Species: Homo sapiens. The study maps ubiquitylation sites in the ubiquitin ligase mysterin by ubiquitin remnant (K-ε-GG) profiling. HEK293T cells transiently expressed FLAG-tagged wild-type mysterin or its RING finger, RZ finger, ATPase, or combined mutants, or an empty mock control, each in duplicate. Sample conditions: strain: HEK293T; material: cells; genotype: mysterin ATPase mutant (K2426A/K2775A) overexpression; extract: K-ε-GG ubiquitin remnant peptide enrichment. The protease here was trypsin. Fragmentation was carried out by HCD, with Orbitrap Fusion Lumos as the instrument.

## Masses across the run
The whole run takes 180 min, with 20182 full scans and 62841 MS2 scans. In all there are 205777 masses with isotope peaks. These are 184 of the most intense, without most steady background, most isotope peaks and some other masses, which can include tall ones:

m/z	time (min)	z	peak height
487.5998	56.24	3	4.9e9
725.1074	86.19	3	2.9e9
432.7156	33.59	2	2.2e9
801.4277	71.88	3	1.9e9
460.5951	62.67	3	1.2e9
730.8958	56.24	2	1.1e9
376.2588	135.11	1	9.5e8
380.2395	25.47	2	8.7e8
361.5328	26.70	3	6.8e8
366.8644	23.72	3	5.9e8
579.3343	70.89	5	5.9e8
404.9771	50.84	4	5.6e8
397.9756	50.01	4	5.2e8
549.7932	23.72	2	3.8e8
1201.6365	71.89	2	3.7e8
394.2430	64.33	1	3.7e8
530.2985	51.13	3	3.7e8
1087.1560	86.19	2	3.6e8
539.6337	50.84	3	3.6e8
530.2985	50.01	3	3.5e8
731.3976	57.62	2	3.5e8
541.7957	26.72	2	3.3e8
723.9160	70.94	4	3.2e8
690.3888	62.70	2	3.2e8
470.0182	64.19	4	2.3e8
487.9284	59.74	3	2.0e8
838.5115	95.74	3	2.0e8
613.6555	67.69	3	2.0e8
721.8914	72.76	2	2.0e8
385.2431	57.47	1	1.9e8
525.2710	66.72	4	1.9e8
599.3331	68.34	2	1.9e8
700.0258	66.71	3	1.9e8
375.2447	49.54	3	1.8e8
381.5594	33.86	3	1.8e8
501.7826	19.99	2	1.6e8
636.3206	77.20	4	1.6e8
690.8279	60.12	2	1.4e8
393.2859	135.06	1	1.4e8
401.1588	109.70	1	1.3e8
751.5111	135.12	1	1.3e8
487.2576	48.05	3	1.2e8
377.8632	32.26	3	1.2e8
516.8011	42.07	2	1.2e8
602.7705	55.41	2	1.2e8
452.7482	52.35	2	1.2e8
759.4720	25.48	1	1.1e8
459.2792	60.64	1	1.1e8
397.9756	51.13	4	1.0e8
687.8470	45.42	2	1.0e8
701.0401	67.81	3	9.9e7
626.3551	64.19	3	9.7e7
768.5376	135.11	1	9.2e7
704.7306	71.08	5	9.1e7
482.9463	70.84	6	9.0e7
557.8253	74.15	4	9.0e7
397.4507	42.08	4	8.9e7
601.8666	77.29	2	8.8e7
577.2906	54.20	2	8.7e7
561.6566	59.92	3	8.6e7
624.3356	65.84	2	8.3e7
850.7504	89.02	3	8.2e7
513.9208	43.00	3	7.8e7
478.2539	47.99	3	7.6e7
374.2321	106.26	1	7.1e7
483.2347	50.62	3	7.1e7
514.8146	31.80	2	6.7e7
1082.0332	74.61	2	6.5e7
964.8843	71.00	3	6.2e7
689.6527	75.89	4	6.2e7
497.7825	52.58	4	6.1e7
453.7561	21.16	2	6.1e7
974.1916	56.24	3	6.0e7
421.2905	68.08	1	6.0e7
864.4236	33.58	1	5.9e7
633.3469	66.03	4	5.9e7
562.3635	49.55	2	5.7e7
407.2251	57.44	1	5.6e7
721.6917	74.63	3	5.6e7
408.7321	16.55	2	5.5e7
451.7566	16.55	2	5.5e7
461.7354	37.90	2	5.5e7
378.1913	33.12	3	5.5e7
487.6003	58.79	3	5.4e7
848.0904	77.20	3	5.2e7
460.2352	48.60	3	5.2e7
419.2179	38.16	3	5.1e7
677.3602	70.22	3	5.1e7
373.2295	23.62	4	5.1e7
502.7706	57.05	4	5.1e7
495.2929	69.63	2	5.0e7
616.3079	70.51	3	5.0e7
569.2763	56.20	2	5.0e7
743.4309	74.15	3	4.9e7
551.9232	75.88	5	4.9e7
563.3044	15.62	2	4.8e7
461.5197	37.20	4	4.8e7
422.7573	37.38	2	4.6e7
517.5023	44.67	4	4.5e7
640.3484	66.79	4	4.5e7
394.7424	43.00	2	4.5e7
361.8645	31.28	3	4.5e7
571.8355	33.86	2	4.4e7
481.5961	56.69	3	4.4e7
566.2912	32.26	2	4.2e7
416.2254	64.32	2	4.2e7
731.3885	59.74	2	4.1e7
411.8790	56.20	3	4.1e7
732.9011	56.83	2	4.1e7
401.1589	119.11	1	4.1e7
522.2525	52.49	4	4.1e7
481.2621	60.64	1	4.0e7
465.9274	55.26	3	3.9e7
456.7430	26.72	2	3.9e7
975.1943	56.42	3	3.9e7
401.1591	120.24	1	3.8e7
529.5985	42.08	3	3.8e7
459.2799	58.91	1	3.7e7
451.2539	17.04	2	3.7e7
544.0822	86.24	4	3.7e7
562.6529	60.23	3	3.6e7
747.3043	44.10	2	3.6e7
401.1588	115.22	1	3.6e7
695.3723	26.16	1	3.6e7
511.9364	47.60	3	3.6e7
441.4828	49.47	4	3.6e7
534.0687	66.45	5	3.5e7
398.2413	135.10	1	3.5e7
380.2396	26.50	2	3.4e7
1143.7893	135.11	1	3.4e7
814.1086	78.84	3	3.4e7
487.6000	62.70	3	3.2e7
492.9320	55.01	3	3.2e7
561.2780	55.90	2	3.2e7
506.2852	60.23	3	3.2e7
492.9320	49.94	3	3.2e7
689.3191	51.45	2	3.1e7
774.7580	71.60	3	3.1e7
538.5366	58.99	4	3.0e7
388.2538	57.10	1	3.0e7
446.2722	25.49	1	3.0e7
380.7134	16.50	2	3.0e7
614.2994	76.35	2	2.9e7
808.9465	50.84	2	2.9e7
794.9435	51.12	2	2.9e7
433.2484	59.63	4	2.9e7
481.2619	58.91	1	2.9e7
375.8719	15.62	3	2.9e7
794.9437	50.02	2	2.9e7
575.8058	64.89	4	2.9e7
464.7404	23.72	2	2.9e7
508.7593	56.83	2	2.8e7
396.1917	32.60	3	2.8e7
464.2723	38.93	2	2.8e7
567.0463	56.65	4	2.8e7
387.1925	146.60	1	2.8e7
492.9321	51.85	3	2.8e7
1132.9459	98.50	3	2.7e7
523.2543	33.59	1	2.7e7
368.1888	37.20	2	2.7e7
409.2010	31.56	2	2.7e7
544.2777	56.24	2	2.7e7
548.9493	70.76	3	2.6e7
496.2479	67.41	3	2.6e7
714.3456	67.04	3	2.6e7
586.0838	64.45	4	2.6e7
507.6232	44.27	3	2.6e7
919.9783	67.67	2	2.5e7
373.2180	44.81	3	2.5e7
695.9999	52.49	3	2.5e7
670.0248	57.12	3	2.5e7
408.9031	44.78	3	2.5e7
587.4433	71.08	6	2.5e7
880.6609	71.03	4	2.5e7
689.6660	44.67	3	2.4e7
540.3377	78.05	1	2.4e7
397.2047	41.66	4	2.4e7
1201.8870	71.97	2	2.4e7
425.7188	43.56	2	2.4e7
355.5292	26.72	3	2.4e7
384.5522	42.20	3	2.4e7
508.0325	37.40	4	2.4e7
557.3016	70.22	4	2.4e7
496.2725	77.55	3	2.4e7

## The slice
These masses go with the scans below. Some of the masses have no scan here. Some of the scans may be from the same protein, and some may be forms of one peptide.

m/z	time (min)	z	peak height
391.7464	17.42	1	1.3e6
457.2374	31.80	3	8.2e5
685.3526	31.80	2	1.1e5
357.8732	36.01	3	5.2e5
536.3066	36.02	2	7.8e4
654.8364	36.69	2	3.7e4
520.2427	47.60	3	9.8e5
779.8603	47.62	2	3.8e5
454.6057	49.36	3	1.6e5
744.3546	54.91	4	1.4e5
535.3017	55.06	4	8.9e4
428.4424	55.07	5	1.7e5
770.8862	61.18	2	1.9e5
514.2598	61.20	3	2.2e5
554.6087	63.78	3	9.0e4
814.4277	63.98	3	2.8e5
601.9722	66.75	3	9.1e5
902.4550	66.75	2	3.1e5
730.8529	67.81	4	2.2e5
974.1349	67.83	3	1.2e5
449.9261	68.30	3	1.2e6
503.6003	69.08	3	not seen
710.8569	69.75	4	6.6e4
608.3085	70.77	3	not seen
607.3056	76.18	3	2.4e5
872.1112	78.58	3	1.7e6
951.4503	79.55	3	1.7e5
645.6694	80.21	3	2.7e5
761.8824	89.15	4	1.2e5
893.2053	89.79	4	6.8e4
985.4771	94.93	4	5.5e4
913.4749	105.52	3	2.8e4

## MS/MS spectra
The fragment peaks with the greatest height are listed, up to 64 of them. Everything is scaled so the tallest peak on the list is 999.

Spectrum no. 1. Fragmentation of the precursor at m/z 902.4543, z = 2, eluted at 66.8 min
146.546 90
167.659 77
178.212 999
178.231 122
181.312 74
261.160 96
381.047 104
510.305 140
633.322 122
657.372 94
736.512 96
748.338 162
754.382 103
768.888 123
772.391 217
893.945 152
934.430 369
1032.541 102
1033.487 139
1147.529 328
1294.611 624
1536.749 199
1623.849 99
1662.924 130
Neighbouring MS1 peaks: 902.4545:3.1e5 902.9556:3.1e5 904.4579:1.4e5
Putative peptide: GPIK(gg)FNVWDTAGQEK (very strong, 99%)
Source protein: GTP-binding nuclear protein Ran (RAN, P62826)
Identified fragments: 633.322: y6 | 934.430: y8 | 1033.487: y9 | 1147.529: y10 | 1294.611: y11 | 1536.749: y12 | 510.305: b4 | 657.372: b5 | 754.382: b6-NH3 | 893.945: p-NH3^2

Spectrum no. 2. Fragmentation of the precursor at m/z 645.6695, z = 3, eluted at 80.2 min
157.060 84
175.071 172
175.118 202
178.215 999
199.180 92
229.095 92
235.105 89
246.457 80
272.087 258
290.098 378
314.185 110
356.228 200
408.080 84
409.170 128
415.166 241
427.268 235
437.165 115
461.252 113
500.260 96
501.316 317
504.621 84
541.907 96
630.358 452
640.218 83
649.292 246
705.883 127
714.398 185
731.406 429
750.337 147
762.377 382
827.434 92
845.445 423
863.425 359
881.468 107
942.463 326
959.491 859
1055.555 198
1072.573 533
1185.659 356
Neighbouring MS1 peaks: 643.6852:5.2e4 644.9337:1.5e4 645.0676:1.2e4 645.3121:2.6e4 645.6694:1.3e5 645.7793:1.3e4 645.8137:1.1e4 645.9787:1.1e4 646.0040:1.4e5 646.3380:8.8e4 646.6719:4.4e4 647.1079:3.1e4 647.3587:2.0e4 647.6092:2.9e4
Putative peptide: SSDFAK(gg)IINNTENLVR (very strong, 99%)
Source protein: Phosphoserine aminotransferase (PSAT1, Q9Y617)
Identified fragments: 175.118: y1 | 501.316: y4 | 630.358: y5 | 731.406: y6 | 845.445: y7 | 959.491: y8 | 1072.573: y9 | 1185.659: y10 | 714.398: y11^2 | 175.071: b2 | 290.098: b3 | 437.165: b4 | 750.337: b6 | 863.425: b7 | 827.434: y7-H2O | 942.463: y8-NH3 | 1055.555: y9-NH3 | 705.883: y11-NH3^2 | 157.060: b2-H2O | 272.087: b3-H2O | 409.170: a4 | 229.095: int. NN | 314.185: int. AK(gg) | 356.228: int. K(gg)I | 427.268: int. AK(gg)I | 461.252: int. FAK(gg)

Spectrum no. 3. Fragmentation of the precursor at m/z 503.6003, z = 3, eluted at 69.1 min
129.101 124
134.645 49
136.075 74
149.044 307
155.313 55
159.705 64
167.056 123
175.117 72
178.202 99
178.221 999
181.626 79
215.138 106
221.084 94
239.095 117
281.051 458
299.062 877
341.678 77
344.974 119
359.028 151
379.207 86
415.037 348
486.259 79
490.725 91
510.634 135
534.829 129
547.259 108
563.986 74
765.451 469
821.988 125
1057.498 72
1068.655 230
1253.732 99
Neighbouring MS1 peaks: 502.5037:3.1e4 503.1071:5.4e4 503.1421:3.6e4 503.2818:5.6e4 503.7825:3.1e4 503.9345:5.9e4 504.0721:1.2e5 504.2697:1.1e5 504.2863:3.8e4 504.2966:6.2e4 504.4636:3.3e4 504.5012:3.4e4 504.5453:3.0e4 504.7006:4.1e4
Putative peptide: unidentified

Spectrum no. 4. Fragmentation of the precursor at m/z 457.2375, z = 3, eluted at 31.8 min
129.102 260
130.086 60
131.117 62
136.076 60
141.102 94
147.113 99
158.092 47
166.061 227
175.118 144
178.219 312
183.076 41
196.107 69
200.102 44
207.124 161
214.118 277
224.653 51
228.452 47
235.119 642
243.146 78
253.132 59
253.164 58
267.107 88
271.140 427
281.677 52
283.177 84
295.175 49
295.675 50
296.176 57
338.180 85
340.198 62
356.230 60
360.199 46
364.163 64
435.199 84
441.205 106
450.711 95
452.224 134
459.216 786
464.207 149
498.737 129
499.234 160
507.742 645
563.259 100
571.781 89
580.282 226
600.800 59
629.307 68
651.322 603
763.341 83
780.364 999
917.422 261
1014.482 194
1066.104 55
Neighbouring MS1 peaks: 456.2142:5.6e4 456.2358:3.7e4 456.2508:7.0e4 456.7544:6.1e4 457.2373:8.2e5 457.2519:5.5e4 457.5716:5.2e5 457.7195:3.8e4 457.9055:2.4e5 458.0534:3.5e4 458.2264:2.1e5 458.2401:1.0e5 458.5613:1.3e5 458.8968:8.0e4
Putative peptide: LK(gg)PHEAQNYR (very strong, 99%)
Source protein: Transmembrane protein 163 (TMEM163, Q8TC26)
Identified fragments: 175.118: y1 | 338.180: y2 | 452.224: y3 | 580.282: y4 | 651.322: y5 | 780.364: y6 | 917.422: y7 | 459.216: y7^2 | 1014.482: y8 | 507.742: y8^2 | 356.230: b2 | 295.675: b4^2 | 360.199: b5^2 | 158.092: y1-NH3 | 435.199: y3-NH3 | 563.259: y4-NH3 | 763.341: y6-NH3 | 498.737: y8-H2O^2 | 499.234: y8-NH3^2 | 200.102: int. AQ | 207.124: int. PH-CO | 235.119: int. PH | 267.107: int. HE | 340.198: int. K(gg)P | 364.163: int. PHE | 136.076: imm Y

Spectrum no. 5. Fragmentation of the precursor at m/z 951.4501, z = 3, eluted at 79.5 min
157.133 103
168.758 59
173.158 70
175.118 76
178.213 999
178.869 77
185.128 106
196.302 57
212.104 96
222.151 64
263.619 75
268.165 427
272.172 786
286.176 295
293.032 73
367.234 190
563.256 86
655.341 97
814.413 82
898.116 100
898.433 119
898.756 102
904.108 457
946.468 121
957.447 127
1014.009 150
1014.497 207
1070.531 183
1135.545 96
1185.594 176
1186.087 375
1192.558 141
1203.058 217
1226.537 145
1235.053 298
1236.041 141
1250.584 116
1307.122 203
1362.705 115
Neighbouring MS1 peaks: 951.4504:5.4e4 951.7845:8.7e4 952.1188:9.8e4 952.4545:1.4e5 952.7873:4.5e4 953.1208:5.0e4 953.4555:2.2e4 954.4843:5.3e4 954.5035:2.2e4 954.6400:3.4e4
Putative peptide: no reliable match

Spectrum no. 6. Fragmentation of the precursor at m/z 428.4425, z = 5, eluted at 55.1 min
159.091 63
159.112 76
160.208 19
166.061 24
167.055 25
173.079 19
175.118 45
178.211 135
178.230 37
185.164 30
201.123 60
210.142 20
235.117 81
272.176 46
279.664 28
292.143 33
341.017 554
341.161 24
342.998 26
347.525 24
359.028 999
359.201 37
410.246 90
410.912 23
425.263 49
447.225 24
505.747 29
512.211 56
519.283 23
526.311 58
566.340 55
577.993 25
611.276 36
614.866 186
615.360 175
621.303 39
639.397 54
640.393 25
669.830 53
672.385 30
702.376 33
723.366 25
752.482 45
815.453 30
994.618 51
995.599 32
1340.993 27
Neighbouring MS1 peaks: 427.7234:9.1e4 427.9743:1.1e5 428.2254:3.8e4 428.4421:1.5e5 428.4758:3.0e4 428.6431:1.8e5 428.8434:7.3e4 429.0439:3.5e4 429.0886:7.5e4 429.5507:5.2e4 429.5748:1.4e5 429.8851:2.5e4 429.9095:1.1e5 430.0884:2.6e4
Putative peptide: TSHGEVISVPHK(gg)IITHLR (very strong, 99%)
Source protein: Metaxin-1 (MTX1, Q13505)
Identified fragments: 175.118: y1 | 425.263: y3 | 526.311: y4 | 639.397: y5 | 752.482: y6 | 994.618: y7 | 566.340: y8^2 | 614.866: y9^2 | 410.246: y9^3 | 512.211: b5 | 611.276: b6

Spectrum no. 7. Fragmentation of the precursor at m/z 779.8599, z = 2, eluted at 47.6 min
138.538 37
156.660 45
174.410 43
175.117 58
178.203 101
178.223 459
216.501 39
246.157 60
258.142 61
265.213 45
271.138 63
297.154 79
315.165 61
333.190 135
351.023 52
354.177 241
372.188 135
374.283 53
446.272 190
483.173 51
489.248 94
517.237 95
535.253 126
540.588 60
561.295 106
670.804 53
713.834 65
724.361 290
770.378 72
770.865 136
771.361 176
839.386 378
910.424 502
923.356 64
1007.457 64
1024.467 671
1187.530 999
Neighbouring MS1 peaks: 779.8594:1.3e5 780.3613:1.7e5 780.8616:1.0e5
Putative peptide: EK(gg)YNADYDLSAR (very strong, 99%)
Source protein: Metaxin-1 (MTX1, Q13505)
Identified fragments: 175.117: y1 | 246.157: y2 | 333.190: y3 | 446.272: y4 | 561.295: y5 | 724.361: y6 | 839.386: y7 | 910.424: y8 | 1024.467: y9 | 1187.530: y10 | 372.188: b2 | 535.253: b3 | 354.177: b2-H2O | 517.237: b3-H2O

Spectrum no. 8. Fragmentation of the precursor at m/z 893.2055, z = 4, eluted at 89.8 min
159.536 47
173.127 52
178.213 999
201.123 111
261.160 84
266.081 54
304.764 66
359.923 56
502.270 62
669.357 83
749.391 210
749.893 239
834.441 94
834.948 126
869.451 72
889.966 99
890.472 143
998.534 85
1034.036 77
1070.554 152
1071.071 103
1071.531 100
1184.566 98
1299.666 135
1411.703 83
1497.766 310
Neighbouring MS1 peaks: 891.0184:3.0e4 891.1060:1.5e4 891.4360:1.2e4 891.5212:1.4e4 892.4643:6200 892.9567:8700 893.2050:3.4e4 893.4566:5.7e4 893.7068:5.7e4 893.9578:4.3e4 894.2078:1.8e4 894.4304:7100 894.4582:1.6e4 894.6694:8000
Putative peptide: DIAQQLQATC(cam)TSLGSSIQGLPTNVK(gg)DQVQQAR (weak, 60%)
Source protein: Perilipin-3 (PLIN3, O60664), if the peptide is right
Identified fragments: 502.270: y4 | 1299.666: y10 | 1497.766: y12 | 749.391: y12^2 | 834.441: y14^2 | 998.534: y17^2 | 1070.554: y19^2 | 669.357: b6 | 889.966: y15-NH3^2 | 201.123: a2 | 749.893: y12^2+i | 834.948: y14^2+i | 890.472: y15-NH3^2+i

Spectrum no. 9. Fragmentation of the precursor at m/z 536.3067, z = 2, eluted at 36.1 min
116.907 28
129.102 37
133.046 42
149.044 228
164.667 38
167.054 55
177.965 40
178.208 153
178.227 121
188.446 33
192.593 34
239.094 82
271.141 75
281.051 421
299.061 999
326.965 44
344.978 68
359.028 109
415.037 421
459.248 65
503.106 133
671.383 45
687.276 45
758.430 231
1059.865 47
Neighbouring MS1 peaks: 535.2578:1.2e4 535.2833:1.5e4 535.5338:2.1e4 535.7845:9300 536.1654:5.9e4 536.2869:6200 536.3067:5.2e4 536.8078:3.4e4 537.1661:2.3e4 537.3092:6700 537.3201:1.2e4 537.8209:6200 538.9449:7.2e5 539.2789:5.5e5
Putative peptide: AK(gg)SIVFHR (strong, 90%)
Source protein: GTP-binding nuclear protein Ran (RAN, P62826)
Identified fragments: 459.248: y3 | 758.430: y6

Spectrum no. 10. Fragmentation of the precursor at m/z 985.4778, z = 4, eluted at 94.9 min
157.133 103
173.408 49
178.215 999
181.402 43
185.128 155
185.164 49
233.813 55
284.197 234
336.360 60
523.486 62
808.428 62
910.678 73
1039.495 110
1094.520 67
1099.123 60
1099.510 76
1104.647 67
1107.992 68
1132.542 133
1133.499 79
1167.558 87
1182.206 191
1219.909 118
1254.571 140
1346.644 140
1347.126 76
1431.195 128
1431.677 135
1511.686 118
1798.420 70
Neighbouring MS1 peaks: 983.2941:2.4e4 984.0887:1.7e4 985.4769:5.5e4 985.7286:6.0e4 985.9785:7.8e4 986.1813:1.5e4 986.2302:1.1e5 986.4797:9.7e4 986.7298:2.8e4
Putative peptide: AIVLFTSDAC(cam)GLSDVAHVESLQEK(gg)SQC(cam)ALEEYVR (weak, 60%)
Source protein: COUP transcription factor 2 (NR2F2, P24468), if the peptide is right
Identified fragments: 808.428: y6 | 1039.495: y8 | 1167.558: y9 | 1254.571: y10 | 1431.195: y24^2 | 1132.542: y29^3 | 185.128: b2 | 284.197: b3 | 157.133: a2

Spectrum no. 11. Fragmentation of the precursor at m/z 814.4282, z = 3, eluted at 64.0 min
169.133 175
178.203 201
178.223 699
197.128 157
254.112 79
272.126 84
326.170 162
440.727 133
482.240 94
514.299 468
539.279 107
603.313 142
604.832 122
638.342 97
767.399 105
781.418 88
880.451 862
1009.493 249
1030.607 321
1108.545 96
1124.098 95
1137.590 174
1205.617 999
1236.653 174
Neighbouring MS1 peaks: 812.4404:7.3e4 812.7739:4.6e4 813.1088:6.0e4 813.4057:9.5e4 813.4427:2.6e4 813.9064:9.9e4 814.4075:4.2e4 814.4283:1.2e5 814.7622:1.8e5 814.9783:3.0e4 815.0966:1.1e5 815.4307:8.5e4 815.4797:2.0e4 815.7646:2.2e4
Putative peptide: VPSSPAVEK(gg)QVPVEPGPDPELR (strong, 90%)
Source protein: Reduced folate transporter (SLC19A1, P41440)
Identified fragments: 514.299: y4 | 880.451: y8 | 440.727: y8^2 | 1009.493: y9 | 1108.545: y10 | 1205.617: y11 | 603.313: y11^2 | 197.128: b2 | 539.279: b6 | 638.342: b7 | 767.399: b8 | 1137.590: b10 | 1236.653: b11 | 781.418: b14^2 | 169.133: a2 | 254.112: int. PSS-H2O | 272.126: int. PSS | 326.170: int. PVE

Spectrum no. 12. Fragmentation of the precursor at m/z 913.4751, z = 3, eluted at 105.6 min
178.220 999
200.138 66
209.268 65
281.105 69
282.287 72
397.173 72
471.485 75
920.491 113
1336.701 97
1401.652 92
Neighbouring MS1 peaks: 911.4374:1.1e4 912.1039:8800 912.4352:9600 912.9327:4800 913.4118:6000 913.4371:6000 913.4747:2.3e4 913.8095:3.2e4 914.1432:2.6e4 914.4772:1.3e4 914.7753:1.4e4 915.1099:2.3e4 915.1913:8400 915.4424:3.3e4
Putative peptide: NLDFQK(gg)TVQLTSSELESTLETLK (weak, 60%)
Source protein: Leucine-rich PPR motif-containing protein, mitochondrial (LRPPRC, P42704), if the peptide is right
Identified fragments: 920.491: y8 | 1336.701: y12 | 200.138: a2

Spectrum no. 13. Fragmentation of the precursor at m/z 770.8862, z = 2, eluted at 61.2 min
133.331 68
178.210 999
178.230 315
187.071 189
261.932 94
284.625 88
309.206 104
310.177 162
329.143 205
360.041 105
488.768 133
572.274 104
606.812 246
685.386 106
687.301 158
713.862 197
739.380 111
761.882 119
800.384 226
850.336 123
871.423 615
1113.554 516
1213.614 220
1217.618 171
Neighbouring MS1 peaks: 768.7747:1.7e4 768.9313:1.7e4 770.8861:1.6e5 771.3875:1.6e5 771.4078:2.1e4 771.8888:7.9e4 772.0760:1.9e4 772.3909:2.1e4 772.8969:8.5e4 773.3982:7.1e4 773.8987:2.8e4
Putative peptide: AAGEVK(gg)ALDDFYK (very strong, 99%)
Source protein: Protein pelota homolog (PELO, Q9BRX2)
Identified fragments: 310.177: y2 | 572.274: y4 | 687.301: y5 | 800.384: y6 | 871.423: y7 | 1113.554: y8 | 606.812: y9^2 | 329.143: b4 | 761.882: p-H2O^2 | 187.071: int. GE

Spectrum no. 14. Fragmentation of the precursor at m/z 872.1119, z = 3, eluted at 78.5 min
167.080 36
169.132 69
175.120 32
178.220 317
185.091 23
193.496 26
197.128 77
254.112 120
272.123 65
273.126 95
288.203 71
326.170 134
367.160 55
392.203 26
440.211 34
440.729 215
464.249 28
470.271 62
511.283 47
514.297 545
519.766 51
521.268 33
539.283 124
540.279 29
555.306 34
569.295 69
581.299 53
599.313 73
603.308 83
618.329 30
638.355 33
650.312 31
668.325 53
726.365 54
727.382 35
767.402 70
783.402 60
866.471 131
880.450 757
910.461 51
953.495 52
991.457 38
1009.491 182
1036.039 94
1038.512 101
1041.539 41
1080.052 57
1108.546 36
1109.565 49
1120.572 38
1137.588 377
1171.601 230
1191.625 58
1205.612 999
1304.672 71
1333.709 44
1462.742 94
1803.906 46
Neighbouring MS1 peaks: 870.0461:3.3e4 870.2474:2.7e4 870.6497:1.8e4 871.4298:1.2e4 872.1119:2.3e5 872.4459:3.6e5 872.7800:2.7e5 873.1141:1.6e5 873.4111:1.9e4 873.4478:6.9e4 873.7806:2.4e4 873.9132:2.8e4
Relative to scan 11, the neutral mass is about 173.05 Da heavier. Recurring here: scan 11's y4, y8, y8^2, y9, y10, y11 and y11^2.
Putative peptide: (ac)-MVPSSPAVEK(gg)QVPVEPGPDPELR (very strong, 99%)
Source protein: Reduced folate transporter (SLC19A1, P41440)
Identified fragments: 175.120: y1 | 288.203: y2 | 514.297: y4 | 726.365: y6 | 783.402: y7 | 392.203: y7^2 | 880.450: y8 | 440.729: y8^2 | 1009.491: y9 | 1108.546: y10 | 1205.612: y11 | 603.308: y11^2 | 1304.672: y12 | 1803.906: y15 | 1036.039: y18^2 | 1171.601: y21^2 | 273.126: b2 | 167.080: int. PS-H2O | 169.132: int. VP-CO | 185.091: int. PS | 197.128: int. VP | 254.112: int. PSS-H2O | 272.123: int. PSS | 326.170: int. PVE | 367.160: int. PGPD | 440.211: int. PSSPA | 470.271: int. K(gg)QV | 539.283: int. PSSPAV | 599.313: int. VEK(gg)Q | 767.402: int. PAVEK(gg)Q

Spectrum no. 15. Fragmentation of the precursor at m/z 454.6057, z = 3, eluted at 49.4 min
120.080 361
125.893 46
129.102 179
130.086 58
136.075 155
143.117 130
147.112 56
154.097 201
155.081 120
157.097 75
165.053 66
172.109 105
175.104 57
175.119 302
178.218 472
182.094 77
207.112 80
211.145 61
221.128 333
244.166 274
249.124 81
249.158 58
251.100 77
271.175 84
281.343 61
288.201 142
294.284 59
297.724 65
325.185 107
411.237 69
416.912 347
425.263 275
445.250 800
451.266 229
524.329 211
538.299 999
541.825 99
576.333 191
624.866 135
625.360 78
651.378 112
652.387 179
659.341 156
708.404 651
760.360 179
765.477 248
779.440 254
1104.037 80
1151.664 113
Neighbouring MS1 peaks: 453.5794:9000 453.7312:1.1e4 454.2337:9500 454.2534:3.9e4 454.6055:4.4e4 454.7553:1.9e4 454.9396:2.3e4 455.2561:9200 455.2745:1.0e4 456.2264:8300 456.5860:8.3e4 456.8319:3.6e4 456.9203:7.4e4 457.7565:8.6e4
Putative peptide: LPSGK(gg)LQVHLR (very strong, 99%)
Source protein: Metaxin-1 (MTX1, Q13505)
Identified fragments: 175.119: y1 | 288.201: y2 | 425.263: y3 | 524.329: y4 | 652.387: y5 | 765.477: y6 | 1151.664: y9 | 576.333: y9^2 | 624.866: y10^2 | 416.912: y10^3 | 211.145: b2 | 271.175: y2-NH3 | 411.237: b7-NH3^2

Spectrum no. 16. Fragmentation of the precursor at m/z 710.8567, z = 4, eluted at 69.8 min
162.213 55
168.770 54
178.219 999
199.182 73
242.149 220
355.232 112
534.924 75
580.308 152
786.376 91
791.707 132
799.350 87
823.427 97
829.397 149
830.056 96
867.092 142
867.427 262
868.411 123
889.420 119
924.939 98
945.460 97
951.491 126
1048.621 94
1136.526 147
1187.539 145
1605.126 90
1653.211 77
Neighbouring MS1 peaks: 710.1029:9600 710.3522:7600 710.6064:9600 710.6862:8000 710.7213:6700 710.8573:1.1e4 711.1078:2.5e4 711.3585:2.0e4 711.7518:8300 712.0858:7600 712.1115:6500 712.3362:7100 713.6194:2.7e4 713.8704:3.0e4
Putative peptide: LQLLTGEHRPEDEEELEK(gg)ELYR (strong, 90%)
Source protein: Metaxin-1 (MTX1, Q13505)
Identified fragments: 580.308: y4 | 951.491: y6 | 1136.526: y17^2 | 791.707: y18^3 | 829.397: y19^3 | 867.092: y20^3 | 242.149: b2 | 355.232: b3 | 945.460: b16^2 | 867.427: y20^3+i

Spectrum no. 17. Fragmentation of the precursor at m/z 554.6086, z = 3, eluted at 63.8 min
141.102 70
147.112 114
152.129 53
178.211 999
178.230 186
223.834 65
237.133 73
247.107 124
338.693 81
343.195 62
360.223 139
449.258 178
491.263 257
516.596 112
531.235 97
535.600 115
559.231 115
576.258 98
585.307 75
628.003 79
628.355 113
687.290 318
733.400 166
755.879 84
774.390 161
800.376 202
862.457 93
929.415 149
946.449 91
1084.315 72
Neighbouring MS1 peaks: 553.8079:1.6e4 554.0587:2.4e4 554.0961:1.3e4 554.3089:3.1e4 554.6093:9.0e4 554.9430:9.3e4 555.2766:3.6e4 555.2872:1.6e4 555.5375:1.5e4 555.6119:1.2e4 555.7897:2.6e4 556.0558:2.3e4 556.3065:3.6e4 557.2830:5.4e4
Putative peptide: (pyro)-QYFHQLEK(gg)MNVK (very strong, 99%)
Source protein: Leucine-rich PPR motif-containing protein, mitochondrial (LRPPRC, P42704)
Identified fragments: 147.112: y1 | 360.223: y3 | 491.263: y4 | 733.400: y5 | 862.457: y6 | 559.231: b4 | 687.290: b5 | 800.376: b6 | 929.415: b7 | 343.195: y3-NH3 | 247.107: a2 | 531.235: a4 | 576.258: int. YFHQ

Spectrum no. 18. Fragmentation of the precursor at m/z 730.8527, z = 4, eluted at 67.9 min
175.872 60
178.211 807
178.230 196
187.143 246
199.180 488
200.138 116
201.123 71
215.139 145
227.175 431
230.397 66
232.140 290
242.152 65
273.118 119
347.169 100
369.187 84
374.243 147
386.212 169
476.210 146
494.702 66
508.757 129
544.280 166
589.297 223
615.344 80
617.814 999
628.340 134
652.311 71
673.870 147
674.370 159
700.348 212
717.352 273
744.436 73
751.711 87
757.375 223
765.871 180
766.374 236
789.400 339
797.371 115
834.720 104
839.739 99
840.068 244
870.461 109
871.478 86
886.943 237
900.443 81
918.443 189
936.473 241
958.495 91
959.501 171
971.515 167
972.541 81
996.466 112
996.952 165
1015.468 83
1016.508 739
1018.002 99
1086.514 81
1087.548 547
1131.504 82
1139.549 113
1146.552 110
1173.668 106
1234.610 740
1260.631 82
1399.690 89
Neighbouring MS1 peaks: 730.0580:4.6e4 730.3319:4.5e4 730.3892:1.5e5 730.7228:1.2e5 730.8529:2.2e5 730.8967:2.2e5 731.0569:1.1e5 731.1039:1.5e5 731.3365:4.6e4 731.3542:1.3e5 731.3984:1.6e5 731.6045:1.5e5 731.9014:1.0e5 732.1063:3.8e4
Putative peptide: GTNIQENEYVK(gg)MGAYHTIELEPNR (very strong, 99%)
Source protein: Protein pelota homolog (PELO, Q9BRX2)
Identified fragments: 386.212: y3 | 628.340: y5 | 757.375: y6 | 870.461: y7 | 971.515: y8 | 1399.690: y12 | 700.348: y12^2 | 765.871: y13^2 | 886.943: y14^2 | 936.473: y15^2 | 1018.002: y16^2 | 1139.549: y18^2 | 273.118: b3 | 369.187: y3-NH3 | 1131.504: b10-NH3 | 766.374: y13^2+i

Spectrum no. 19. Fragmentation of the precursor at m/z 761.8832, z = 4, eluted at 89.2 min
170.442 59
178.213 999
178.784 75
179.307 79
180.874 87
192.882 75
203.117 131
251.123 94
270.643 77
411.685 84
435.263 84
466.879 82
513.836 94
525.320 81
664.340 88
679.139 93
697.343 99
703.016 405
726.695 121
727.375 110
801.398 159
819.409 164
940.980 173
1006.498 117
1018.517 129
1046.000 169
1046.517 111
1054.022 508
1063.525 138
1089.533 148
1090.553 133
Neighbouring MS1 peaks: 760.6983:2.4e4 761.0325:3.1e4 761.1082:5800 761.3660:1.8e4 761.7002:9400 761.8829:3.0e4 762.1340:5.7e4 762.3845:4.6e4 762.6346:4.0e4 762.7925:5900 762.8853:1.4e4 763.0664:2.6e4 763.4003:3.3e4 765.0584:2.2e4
Putative peptide: FMQTFVLAPEGSVANK(gg)FYVHNDIFR (strong, 90%)
Source protein: Ras GTPase-activating protein-binding protein 1 (G3BP1, Q13283)
Identified fragments: 435.263: y3 | 664.340: y5 | 801.398: y6 | 1063.525: y8 | 819.409: y12^2 | 940.980: y15^2 | 1054.022: y17^2 | 703.016: y17^3 | 1089.533: y18^2 | 726.695: y18^3 | 1046.517: y8-NH3 | 1018.517: b9-NH3 | 251.123: a2

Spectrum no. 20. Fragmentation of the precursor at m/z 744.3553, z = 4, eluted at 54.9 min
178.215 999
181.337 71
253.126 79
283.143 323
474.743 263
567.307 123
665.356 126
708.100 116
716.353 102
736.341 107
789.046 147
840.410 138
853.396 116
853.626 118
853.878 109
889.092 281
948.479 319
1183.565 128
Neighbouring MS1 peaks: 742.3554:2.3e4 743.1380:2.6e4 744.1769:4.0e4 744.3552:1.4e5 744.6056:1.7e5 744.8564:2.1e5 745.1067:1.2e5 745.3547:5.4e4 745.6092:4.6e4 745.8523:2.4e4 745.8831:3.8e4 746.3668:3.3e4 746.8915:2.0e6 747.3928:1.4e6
Putative peptide: FYGKNSSYVHGGLDSN(deam)GK(gg)PADAVYGQK (weak, 50%); else FYGKN(deam)SSYVHGGLDSNGK(gg)PADAVYGQK (very weak, 5%)
Source protein: Ras GTPase-activating protein-binding protein 1 (G3BP1, Q13283), if the peptide is right
Identified fragments under the best match: 665.356: y6 | 948.479: y9 | 474.743: y9^2 | 789.046: y22^3 | 1183.565: b10 | 716.353: y13-H2O^2 | 283.143: a2

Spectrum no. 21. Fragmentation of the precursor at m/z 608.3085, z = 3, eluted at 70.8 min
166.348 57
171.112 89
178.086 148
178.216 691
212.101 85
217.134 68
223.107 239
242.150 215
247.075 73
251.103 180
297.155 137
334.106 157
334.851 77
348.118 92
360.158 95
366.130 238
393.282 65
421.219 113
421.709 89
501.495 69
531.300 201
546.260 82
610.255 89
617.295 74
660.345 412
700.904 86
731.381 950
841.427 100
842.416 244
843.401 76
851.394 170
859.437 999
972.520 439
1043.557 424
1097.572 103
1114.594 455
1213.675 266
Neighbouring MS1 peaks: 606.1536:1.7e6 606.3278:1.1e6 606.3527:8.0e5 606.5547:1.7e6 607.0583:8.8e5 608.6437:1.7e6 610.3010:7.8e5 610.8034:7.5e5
Putative peptide: YSDMIVAAIQAEK(gg)NR (very strong, 99%)
Source protein: Histone H1.0 (H1-0, P07305)
Identified fragments: 531.300: y3 | 660.345: y4 | 731.381: y5 | 859.437: y6 | 972.520: y7 | 1043.557: y8 | 1114.594: y9 | 1213.675: y10 | 251.103: b2 | 366.130: b3 | 610.255: b5 | 851.394: b8 | 841.427: y6-H2O | 842.416: y6-NH3 | 421.219: y6-H2O^2 | 421.709: y6-NH3^2 | 1097.572: y9-NH3 | 348.118: b3-H2O | 223.107: a2 | 171.112: int. VA | 242.150: int. IQ | 247.075: int. DM | 334.106: int. SDM | 360.158: int. DMI

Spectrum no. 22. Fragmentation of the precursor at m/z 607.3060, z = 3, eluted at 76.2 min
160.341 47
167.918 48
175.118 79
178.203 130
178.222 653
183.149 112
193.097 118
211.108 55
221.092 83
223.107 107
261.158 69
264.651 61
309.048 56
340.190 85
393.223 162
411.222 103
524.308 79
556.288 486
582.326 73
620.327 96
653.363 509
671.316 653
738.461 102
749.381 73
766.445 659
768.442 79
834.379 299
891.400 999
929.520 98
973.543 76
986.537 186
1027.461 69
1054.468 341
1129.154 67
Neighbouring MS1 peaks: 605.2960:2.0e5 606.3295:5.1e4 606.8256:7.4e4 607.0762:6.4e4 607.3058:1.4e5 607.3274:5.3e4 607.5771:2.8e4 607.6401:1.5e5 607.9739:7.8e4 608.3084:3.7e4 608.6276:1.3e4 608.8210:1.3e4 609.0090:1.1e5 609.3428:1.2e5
Putative peptide: K(gg)PLEALYGYDYFAR (very strong, 99%)
Source protein: Serine hydrolase BPHL (BPHL, Q86WA6)
Identified fragments: 175.118: y1 | 393.223: y3 | 556.288: y4 | 671.316: y5 | 834.379: y6 | 891.400: y7 | 1054.468: y8 | 582.326: b4 | 653.363: b5 | 766.445: b6 | 986.537: b8 | 193.097: int. YG-CO | 221.092: int. YG | 340.190: int. PLE | 411.222: int. PLEA | 524.308: int. PLEAL

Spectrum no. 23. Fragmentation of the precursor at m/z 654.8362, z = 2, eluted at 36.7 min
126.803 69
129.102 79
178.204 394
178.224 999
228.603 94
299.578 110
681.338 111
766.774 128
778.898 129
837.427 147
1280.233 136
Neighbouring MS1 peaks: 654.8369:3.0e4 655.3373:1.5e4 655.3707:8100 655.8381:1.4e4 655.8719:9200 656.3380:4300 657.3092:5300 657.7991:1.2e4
Putative peptide: QTK(gg)GVGASGSFR (weak, 60%)
Source protein: Histone H1.0 (H1-0, P07305), if the peptide is right
Identified fragments: 681.338: y7 | 837.427: y9

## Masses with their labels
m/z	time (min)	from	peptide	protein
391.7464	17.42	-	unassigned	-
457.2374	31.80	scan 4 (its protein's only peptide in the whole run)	LK(gg)PHEAQNYR	TMEM163 (rests on one peptide)
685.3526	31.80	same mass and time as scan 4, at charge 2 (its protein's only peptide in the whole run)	LK(gg)PHEAQNYR	TMEM163 (rests on one peptide)
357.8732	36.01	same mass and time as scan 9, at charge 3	AK(gg)SIVFHR	RAN
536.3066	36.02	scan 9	AK(gg)SIVFHR	RAN
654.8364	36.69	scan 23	QTK(gg)GVGASGSFR (uncertain)	H1-0, if the peptide is right
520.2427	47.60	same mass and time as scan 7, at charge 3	EK(gg)YNADYDLSAR	MTX1
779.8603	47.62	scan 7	EK(gg)YNADYDLSAR	MTX1
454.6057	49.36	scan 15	LPSGK(gg)LQVHLR	MTX1
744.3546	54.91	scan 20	FYGKNSSYVHGGLDSN(deam)GK(gg)PADAVYGQK (uncertain)	G3BP1, if the peptide is right
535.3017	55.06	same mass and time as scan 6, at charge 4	TSHGEVISVPHK(gg)IITHLR	MTX1
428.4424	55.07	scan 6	TSHGEVISVPHK(gg)IITHLR	MTX1
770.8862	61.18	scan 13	AAGEVK(gg)ALDDFYK	PELO
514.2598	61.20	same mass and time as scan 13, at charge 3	AAGEVK(gg)ALDDFYK	PELO
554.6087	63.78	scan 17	(pyro)-QYFHQLEK(gg)MNVK	LRPPRC
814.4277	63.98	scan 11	VPSSPAVEK(gg)QVPVEPGPDPELR	SLC19A1
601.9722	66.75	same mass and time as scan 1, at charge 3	GPIK(gg)FNVWDTAGQEK	RAN
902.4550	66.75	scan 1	GPIK(gg)FNVWDTAGQEK	RAN
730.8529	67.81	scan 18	GTNIQENEYVK(gg)MGAYHTIELEPNR	PELO
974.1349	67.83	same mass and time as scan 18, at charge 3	GTNIQENEYVK(gg)MGAYHTIELEPNR	PELO
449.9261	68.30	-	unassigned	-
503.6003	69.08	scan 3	unassigned	-
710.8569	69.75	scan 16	LQLLTGEHRPEDEEELEK(gg)ELYR	MTX1
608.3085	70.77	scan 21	YSDMIVAAIQAEK(gg)NR	H1-0
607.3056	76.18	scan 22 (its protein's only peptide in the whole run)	K(gg)PLEALYGYDYFAR	BPHL (rests on one peptide)
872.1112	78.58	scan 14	(ac)-MVPSSPAVEK(gg)QVPVEPGPDPELR	SLC19A1
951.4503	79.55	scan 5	unassigned	-
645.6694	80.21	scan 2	SSDFAK(gg)IINNTENLVR	PSAT1
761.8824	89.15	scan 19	FMQTFVLAPEGSVANK(gg)FYVHNDIFR	G3BP1
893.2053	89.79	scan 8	DIAQQLQATC(cam)TSLGSSIQGLPTNVK(gg)DQVQQAR (uncertain)	PLIN3, if the peptide is right
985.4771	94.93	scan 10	AIVLFTSDAC(cam)GLSDVAHVESLQEK(gg)SQC(cam)ALEEYVR (uncertain)	NR2F2, if the peptide is right
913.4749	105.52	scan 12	NLDFQK(gg)TVQLTSSELESTLETLK (uncertain)	LRPPRC, if the peptide is right

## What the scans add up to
- Scans 1 and 9: 2 peptides of GTP-binding nuclear protein Ran (RAN, P62826). These scans cover residues 57-71 and 133-140 of its 216 residues.
- Scans 6, 7, 15 and 16: 4 peptides of Metaxin-1 (MTX1, Q13505). These scans cover residues 207-224, 226-237, 300-321 and 364-374 of its 466 residues.
- Scans 11 and 14: 2 peptides of Reduced folate transporter (SLC19A1, P41440). These scans cover residues 1-23 of its 591 residues.
- Scans 13 and 18: 2 peptides of Protein pelota homolog (PELO, Q9BRX2). These scans cover residues 85-108 and 271-283 of its 385 residues.